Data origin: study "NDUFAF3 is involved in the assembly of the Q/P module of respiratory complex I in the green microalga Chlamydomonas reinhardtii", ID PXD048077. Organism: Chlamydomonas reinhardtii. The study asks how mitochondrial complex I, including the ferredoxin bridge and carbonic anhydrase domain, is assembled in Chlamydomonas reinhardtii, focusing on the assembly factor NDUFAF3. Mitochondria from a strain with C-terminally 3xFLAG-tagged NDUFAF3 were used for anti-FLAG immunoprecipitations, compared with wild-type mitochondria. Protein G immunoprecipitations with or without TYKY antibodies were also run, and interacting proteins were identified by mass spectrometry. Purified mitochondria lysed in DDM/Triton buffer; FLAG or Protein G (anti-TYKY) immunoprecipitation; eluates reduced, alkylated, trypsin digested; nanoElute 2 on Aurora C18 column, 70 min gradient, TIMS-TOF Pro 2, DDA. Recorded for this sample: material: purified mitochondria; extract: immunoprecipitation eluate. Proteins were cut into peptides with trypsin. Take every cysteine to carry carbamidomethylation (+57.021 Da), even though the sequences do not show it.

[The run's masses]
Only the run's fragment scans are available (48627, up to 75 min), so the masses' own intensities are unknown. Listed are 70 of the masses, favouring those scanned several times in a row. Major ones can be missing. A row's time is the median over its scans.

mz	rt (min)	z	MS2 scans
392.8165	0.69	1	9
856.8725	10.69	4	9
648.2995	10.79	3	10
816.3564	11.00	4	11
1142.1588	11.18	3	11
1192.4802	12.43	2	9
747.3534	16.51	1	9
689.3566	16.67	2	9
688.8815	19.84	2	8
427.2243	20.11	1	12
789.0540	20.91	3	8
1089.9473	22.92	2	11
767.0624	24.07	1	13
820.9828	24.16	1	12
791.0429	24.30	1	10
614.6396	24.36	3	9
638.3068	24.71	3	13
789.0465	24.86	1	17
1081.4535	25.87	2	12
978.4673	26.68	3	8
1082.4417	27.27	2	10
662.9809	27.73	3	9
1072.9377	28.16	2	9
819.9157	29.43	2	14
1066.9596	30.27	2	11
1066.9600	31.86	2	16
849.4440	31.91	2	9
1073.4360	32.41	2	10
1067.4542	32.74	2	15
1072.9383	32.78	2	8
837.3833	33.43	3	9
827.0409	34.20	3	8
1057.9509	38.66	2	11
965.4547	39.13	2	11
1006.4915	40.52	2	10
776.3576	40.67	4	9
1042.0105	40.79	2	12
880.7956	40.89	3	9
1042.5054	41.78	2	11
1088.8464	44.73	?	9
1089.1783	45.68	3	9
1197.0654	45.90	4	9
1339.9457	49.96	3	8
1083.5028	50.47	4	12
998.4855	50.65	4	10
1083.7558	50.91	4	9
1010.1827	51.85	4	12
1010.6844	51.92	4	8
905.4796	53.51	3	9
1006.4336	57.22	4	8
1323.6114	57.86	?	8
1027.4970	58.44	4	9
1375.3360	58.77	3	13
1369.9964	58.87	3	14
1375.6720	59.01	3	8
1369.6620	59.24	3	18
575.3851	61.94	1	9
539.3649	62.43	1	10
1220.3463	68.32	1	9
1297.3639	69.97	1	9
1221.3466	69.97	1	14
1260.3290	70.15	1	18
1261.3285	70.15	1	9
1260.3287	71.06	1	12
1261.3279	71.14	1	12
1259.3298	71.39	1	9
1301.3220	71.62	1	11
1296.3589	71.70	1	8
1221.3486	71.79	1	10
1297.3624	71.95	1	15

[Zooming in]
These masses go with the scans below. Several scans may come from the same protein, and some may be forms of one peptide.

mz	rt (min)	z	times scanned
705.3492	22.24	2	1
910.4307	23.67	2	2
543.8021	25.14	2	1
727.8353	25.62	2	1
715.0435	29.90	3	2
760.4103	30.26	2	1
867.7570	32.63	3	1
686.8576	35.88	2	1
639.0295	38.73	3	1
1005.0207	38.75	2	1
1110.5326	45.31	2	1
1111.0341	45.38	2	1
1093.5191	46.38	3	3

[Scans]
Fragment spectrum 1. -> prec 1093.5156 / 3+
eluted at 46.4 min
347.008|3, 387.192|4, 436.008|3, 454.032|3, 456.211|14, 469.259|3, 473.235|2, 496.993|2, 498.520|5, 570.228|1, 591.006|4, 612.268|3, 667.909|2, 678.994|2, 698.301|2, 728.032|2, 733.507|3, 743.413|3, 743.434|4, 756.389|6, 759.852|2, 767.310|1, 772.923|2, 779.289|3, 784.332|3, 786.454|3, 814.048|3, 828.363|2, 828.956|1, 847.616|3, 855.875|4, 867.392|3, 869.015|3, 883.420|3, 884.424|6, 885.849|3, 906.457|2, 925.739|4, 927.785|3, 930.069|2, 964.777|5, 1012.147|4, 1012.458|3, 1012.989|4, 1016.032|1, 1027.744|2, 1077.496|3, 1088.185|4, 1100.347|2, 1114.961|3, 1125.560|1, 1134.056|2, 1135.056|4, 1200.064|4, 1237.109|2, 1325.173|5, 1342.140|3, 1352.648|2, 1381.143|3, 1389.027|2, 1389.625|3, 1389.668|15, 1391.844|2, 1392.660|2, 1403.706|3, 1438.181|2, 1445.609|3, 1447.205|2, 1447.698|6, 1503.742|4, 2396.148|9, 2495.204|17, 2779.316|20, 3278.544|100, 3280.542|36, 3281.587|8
Putative peptide: TGDINPDAVELENVTGAYWRGDEANAMLTR
How sure: fairly high
From: threonine--tRNA ligase (CHLRE_10g421600v5, A0A2K3D985)
Explained peaks:
387.192  b4
883.420  b9
1012.458  b10
1012.989  y18++
1077.496  y10
1125.560  b11
1134.056  y20++
1381.143  y25-NH3++
1389.668  y25++
1438.181  y26-NH3++
2396.148  y21
2495.204  y22
3278.544  parent

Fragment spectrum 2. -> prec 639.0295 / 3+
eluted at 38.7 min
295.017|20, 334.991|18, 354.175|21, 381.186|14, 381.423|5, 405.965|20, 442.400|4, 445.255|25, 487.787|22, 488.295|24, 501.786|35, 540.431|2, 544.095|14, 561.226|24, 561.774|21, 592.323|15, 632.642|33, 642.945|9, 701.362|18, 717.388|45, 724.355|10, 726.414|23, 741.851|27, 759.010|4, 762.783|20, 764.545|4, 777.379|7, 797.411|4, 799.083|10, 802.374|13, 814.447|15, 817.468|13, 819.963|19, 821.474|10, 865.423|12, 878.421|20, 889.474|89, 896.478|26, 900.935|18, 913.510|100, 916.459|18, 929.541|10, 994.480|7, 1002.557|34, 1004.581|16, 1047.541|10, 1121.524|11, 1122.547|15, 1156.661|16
Putative peptide: LYGGKELGALPVQDVISR
How sure: low
From: threonine--tRNA ligase (CHLRE_10g421600v5, A0A2K3D985), if the peptide is right
Explained peaks:
501.786  b10++
717.388  y6
819.963  y16++
889.474  b9
896.478  y8-NH3
913.510  y8
1002.557  b10

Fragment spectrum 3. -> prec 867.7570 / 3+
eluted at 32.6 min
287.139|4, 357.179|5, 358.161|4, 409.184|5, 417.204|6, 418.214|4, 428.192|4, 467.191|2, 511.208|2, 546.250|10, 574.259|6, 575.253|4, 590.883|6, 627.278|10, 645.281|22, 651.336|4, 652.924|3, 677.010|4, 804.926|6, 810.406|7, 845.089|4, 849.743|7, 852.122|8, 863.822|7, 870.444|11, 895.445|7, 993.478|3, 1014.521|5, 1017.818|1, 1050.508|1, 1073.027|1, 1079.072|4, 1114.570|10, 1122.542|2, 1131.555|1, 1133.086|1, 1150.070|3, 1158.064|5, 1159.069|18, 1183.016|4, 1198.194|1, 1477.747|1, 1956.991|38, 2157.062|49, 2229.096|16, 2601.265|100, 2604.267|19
Putative peptide: ASGASAEAPAAVAAADVAAGKDEATMAAR
How sure: low
From: ABC transporter domain-containing protein (CHLRE_11g478128v5, A0A2K3D8H9), if the peptide is right
Explained peaks:
287.139  b4
357.179  internal AADV
574.259  b7
627.278  b8-H2O
645.281  b8
1014.521  y22++
1114.570  y24++
1158.064  y25++
1956.991  y21
2157.062  y23
2601.265  parent

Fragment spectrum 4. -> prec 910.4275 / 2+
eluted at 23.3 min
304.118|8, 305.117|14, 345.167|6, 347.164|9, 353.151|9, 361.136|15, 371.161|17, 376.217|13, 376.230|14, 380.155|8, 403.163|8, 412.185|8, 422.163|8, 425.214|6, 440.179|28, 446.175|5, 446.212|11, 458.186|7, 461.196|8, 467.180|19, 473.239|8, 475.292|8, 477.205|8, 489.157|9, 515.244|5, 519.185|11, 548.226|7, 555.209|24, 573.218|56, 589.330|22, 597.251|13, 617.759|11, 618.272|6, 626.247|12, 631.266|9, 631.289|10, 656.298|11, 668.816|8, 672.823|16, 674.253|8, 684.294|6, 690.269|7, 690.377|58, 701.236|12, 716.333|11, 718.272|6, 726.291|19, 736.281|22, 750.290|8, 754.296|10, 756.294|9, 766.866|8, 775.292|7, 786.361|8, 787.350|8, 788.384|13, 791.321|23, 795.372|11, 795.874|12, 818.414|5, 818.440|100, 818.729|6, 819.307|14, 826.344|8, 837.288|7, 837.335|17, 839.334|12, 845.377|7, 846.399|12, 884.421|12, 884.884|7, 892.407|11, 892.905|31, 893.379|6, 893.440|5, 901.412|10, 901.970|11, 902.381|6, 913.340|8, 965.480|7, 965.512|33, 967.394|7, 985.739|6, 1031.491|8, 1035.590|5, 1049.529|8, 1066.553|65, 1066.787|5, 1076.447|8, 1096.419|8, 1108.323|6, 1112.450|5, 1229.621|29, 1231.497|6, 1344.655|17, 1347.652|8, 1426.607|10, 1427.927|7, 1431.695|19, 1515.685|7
Putative peptide: ETGTSDYTFQTNVSAAK
How sure: high
From: Uncharacterized protein (CHLRE_07g322500v5, A8I7A8)
Explained peaks:
361.136  internal GTSD
371.161  b4-H2O
376.217  y4
412.185  internal YTF
458.186  b5-H2O
467.180  internal TSDY
475.292  y5
573.218  b6-H2O
589.330  y6
672.823  y12++
690.377  y7
716.333  y13++
726.291  a7
736.281  b7-H2O
754.296  b7
766.866  y14++
786.361  y15-H2O++
795.372  y15++
795.874  y15++ 13C
818.440  y8
837.335  b8-H2O
901.412  parent-H2O++
965.512  y9
1049.529  y10-NH3
1066.553  y10
1112.450  b10-H2O
1229.621  y11
1231.497  b11
1344.655  y12
1426.607  b13-H2O
1431.695  y13
1515.685  y14-NH3

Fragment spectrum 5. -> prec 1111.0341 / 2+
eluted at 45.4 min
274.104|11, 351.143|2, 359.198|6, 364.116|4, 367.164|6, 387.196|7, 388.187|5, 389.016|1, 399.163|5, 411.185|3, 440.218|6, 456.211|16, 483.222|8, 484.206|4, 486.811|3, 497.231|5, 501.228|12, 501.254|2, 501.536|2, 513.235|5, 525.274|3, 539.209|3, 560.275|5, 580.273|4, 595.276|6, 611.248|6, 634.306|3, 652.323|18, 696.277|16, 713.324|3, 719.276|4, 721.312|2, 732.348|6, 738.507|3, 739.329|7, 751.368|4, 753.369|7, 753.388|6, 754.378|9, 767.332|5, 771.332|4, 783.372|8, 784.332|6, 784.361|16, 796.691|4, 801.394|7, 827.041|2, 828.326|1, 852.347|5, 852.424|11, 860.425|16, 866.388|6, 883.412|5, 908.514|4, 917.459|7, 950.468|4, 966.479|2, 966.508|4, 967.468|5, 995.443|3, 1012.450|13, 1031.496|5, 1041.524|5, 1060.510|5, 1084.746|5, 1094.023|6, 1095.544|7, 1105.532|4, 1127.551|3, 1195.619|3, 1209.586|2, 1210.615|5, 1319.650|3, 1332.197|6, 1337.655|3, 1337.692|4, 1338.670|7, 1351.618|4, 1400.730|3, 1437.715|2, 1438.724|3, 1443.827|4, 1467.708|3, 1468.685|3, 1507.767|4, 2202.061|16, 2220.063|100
Putative peptide: TGDINPDAVELENVTGAYWR picked at isotope +1
How sure: high
From: threonine--tRNA ligase (CHLRE_10g421600v5, A0A2K3D985)
Explained peaks:
274.104  b3
440.218  internal DINP
483.222  b5-H2O
484.206  b5-NH3
501.228  b5
580.273  b6-H2O
652.323  y5
696.277  b7-NH3
713.324  b7
753.369  y6
754.378  y13++
767.332  b8-NH3
784.361  b8
852.424  y7
860.425  y15++
866.388  b9-NH3
883.412  b9
917.459  y16++
966.479  y8
995.443  b10-NH3
1012.450  b10
1031.496  y18++
1319.650  y11-H2O
1337.655  y11
1338.670  y11 13C
1351.618  b13-NH3
1467.708  b14
1507.767  y13
2220.063  parent

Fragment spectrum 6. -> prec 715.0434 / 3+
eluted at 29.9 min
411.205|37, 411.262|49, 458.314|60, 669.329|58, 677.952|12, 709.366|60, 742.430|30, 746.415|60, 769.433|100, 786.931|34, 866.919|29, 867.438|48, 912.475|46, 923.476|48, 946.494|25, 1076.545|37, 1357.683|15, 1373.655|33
Putative peptide: TPVICVVGNKEAESNSLAVR
How sure: fairly high
From: threonine--tRNA ligase (CHLRE_10g421600v5, A0A2K3D985)
Explained peaks:
411.262  b4
458.314  y4
709.366  parent-NH3+++
746.415  y7
769.433  b7
786.931  y15++
866.919  y16++
923.476  y17++
946.494  y9
1357.683  y13-NH3

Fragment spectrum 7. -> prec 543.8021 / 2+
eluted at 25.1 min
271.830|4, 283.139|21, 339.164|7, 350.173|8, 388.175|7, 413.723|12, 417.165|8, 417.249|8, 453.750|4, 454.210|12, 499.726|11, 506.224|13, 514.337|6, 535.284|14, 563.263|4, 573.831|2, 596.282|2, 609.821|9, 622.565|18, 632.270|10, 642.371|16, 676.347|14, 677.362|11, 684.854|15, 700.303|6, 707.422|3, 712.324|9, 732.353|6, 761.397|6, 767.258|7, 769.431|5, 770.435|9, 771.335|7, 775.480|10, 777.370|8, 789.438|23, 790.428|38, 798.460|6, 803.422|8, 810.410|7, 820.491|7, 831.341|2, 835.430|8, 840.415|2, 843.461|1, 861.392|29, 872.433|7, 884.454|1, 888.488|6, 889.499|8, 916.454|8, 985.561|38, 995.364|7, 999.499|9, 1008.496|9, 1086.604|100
Putative peptide: TPVICVVGNK
How sure: high
From: threonine--tRNA ligase (CHLRE_10g421600v5, A0A2K3D985)
Explained peaks:
417.249  y4
535.284  parent-NH3++
676.347  y6
769.431  b7
789.438  y7
888.488  y8
985.561  y9
1086.604  parent

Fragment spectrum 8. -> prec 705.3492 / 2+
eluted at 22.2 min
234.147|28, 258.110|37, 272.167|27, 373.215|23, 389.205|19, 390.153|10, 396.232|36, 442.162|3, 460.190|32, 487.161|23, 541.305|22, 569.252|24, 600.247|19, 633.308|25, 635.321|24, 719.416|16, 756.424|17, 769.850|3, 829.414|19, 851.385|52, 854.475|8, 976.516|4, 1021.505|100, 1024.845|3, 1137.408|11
Putative peptide: STSLAVSEACGISK
How sure: fairly high
From: Uncharacterized protein (CHLRE_16g674350v5, A8J3J1)
Explained peaks:
234.147  y2
258.110  b3-H2O
389.205  b4
541.305  b6-H2O
635.321  y6
1021.505  y10

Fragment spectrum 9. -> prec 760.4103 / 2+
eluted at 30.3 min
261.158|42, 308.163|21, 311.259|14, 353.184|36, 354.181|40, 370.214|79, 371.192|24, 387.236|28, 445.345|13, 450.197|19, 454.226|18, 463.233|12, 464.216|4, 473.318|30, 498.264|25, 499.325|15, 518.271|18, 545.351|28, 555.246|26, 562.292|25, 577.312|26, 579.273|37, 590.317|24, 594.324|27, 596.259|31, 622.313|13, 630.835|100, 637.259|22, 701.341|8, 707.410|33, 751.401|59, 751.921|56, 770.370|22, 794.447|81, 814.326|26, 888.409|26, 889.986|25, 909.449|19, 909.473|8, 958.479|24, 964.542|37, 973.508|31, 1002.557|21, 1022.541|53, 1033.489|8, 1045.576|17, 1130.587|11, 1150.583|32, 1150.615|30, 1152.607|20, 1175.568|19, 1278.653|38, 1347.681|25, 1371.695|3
Putative peptide: QLQQIDSYAQVVK
How sure: high
From: Dynamin N-terminal domain-containing protein (CHLRE_12g557250v5, A8JGY8)
Explained peaks:
353.184  b3-NH3
370.214  b3
450.197  internal SYAQ
498.264  b4
594.324  b5-NH3
630.835  y11-H2O++
707.410  y6
751.401  parent-H2O++
794.447  y7
909.473  y8
958.479  b8-H2O
1022.541  y9
1150.615  y10
1175.568  b10
1278.653  y11

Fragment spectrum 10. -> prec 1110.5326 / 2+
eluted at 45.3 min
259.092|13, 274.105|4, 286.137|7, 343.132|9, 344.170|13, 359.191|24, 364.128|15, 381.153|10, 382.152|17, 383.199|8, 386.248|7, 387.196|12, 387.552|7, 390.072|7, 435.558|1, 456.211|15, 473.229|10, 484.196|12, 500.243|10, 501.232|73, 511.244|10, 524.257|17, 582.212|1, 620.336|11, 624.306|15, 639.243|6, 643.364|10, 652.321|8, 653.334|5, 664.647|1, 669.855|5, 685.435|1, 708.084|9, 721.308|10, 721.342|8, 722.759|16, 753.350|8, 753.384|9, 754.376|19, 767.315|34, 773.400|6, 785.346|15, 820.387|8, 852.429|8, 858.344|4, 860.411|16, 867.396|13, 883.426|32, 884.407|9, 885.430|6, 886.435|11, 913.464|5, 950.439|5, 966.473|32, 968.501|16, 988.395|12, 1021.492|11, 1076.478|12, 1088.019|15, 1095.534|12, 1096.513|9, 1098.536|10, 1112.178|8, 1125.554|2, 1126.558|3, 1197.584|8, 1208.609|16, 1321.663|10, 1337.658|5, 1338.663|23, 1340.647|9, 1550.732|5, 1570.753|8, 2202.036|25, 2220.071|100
Compared with scan 1, this peptide measures about 1058.47 Da lighter. The peaks in common include scan 1's b9 and b11. Shifted by that mass, divided by the ion's charge: scan 1's y21 to 1337.658 (y11 here), y25++ to 860.411 (y15++ here).
Putative peptide: TGDINPDAVELENVTGAYWR
How sure: high
From: threonine--tRNA ligase (CHLRE_10g421600v5, A0A2K3D985)
Explained peaks:
274.105  b3
344.170  y2-NH3
484.196  b5-NH3
501.232  b5
524.257  y3
652.321  y5
754.376  y13++
767.315  b8-NH3
852.429  y7
860.411  y15++
883.426  b9
966.473  y8
1095.534  y9
1125.554  b11
1208.609  y10
1337.658  y11
1550.732  b15-H2O
2220.071  parent

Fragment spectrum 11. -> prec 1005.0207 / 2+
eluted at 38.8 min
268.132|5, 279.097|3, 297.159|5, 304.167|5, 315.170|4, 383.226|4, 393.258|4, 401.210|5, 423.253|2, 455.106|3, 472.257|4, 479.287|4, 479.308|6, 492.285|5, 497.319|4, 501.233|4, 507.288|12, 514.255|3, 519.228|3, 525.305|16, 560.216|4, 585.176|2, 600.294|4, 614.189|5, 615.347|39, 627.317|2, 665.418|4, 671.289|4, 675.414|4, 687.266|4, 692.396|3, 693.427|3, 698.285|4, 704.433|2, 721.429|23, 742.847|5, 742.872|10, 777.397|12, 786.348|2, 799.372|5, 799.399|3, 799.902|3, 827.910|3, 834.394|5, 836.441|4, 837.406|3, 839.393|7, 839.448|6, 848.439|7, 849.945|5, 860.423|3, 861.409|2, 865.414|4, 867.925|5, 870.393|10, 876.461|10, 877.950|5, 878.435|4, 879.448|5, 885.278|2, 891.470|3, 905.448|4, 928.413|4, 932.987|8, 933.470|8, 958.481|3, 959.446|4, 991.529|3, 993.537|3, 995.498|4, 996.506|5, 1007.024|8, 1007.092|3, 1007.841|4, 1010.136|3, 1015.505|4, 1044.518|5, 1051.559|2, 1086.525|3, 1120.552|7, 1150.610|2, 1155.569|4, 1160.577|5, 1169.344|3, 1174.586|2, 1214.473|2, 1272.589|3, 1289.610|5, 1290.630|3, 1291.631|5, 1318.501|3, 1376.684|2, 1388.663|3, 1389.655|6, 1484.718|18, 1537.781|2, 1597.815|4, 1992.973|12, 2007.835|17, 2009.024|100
Putative peptide: SGLGPLPVDSQVEDPTLER
How sure: high
From: Uncharacterized protein (CHLRE_02g115250v5, A0A2K3E392)
Explained peaks:
297.159  b4-H2O
304.167  y2
315.170  b4
507.288  b6-H2O
525.305  b6
615.347  y5
693.427  a8
721.429  b8
742.872  y13++
799.399  y14++
799.902  y14++ 13C
836.441  b9
867.925  y16-NH3++
876.461  y16++
932.987  y17++
958.481  y8
996.506  parent-NH3++
1051.559  b11
1086.525  y9
1150.610  b12
1155.569  y10-H2O
1376.684  b14-H2O
1484.718  y13
1597.815  y14
2009.024  parent

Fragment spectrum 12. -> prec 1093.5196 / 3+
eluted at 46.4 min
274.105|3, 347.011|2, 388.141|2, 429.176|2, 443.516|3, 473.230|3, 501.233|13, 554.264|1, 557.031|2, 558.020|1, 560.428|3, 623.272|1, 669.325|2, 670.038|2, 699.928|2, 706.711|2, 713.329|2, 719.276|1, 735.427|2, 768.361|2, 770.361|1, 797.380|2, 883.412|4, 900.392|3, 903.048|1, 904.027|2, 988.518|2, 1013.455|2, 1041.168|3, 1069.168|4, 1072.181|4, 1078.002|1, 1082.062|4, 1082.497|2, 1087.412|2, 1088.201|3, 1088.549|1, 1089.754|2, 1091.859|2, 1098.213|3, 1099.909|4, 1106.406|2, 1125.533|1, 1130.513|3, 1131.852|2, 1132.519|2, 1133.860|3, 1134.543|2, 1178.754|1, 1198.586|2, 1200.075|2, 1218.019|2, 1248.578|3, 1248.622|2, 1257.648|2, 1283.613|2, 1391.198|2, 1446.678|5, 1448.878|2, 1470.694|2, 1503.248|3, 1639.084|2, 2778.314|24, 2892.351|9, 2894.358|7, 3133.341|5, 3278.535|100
Relative to scan 10, this peptide measures about 1058.49 Da heavier. Shared peaks include that scan's b3, b5, b9 and b11. Shifted by that mass, divided by the ion's charge: scan 10's y13++ to 1283.613 (y23++ here).
Putative peptide: TGDINPDAVELENVTGAYWRGDEANAMLTR
How sure: low
From: threonine--tRNA ligase (CHLRE_10g421600v5, A0A2K3D985), if the peptide is right
Explained peaks:
274.105  b3
501.233  b5
883.412  b9
1125.533  b11
1198.586  y21++
1283.613  y23++
1446.678  y26++
1503.248  y27++
2778.314  y25
2892.351  y26
3278.535  parent

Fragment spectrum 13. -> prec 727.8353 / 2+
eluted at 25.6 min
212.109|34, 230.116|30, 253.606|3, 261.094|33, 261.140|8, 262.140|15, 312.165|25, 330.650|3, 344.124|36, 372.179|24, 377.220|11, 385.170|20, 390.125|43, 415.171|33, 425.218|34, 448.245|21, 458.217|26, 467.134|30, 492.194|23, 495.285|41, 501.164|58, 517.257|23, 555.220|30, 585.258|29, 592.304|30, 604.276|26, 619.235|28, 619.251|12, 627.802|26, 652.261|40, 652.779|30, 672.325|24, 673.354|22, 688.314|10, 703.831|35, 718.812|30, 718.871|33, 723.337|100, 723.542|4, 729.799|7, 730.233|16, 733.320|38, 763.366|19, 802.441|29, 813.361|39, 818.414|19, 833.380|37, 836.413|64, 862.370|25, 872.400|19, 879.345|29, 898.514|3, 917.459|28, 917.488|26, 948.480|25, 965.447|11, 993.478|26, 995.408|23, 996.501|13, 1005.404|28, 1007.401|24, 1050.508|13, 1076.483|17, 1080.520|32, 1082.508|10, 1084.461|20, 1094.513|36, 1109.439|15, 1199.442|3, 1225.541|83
Putative peptide: TQMEEIMSGATEK
How sure: high
From: Dynamin N-terminal domain-containing protein (CHLRE_12g557250v5, A8JGY8)
Explained peaks:
230.116  b2
344.124  b3-NH3
372.179  internal EEI
448.245  y4
592.304  y6
604.276  y11-H2O++
619.235  b5
718.812  parent-H2O++
723.337  y7
818.414  y8-H2O
836.413  y8
965.447  y9
1007.401  b9
1076.483  y10-H2O
1094.513  y10
1225.541  y11

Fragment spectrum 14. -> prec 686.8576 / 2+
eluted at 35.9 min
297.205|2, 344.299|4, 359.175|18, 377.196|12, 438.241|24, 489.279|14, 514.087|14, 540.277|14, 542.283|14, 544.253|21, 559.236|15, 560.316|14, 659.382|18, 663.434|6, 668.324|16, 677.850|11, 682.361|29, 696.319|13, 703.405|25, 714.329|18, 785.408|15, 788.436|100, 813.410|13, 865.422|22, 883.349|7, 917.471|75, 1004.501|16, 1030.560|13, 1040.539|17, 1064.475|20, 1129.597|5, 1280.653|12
Putative peptide: ENVLEEVAINSR
How sure: high
From: Uncharacterized protein (CHLRE_16g674350v5, A8J3J1)
Explained peaks:
438.241  b4-H2O
489.279  y4
560.316  y5
659.382  y6
677.850  parent-H2O++
696.319  b6-H2O
714.329  b6
785.408  a7
788.436  y7
813.410  b7
917.471  y8
1030.560  y9

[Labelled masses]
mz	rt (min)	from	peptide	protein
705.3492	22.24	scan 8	STSLAVSEACGISK	Uncharacterized protein (A8J3J1)
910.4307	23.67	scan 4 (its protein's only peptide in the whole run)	ETGTSDYTFQTNVSAAK	Uncharacterized protein (A8I7A8) (rests on one peptide)
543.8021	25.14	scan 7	TPVICVVGNK	threonine--tRNA ligase (A0A2K3D985)
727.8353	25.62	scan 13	TQMEEIMSGATEK	Dynamin N-terminal domain-containing protein (A8JGY8)
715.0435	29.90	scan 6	TPVICVVGNKEAESNSLAVR	threonine--tRNA ligase (A0A2K3D985)
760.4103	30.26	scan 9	QLQQIDSYAQVVK	Dynamin N-terminal domain-containing protein (A8JGY8)
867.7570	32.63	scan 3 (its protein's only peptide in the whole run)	ASGASAEAPAAVAAADVAAGKDEATMAAR (uncertain)	ABC transporter domain-containing protein (A0A2K3D8H9), if the peptide is right (rests on one peptide)
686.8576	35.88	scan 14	ENVLEEVAINSR	Uncharacterized protein (A8J3J1)
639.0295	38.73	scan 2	LYGGKELGALPVQDVISR (uncertain)	threonine--tRNA ligase (A0A2K3D985), if the peptide is right
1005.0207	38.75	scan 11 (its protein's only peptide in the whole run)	SGLGPLPVDSQVEDPTLER	Uncharacterized protein (A0A2K3E392) (rests on one peptide)
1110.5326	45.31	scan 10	TGDINPDAVELENVTGAYWR	threonine--tRNA ligase (A0A2K3D985)
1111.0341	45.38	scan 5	TGDINPDAVELENVTGAYWR picked at isotope +1	threonine--tRNA ligase (A0A2K3D985)
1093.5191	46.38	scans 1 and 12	TGDINPDAVELENVTGAYWRGDEANAMLTR	threonine--tRNA ligase (A0A2K3D985)

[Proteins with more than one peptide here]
- Scans 1, 5, 6, 7 and 10: 4 peptides of threonine--tRNA ligase (CHLRE_10g421600v5, A0A2K3D985). These scans cover residues 172-201 and 575-594 of its 623 residues. Scans 2 and 12 may belong here too.
- Scans 8 and 14: 2 peptides of Uncharacterized protein (CHLRE_16g674350v5, A8J3J1). These scans cover residues 28-41 and 76-87 of its 124 residues.
- Scans 9 and 13: 2 peptides of Dynamin N-terminal domain-containing protein (CHLRE_12g557250v5, A8JGY8). These scans cover residues 13-25 and 418-430 of its 452 residues.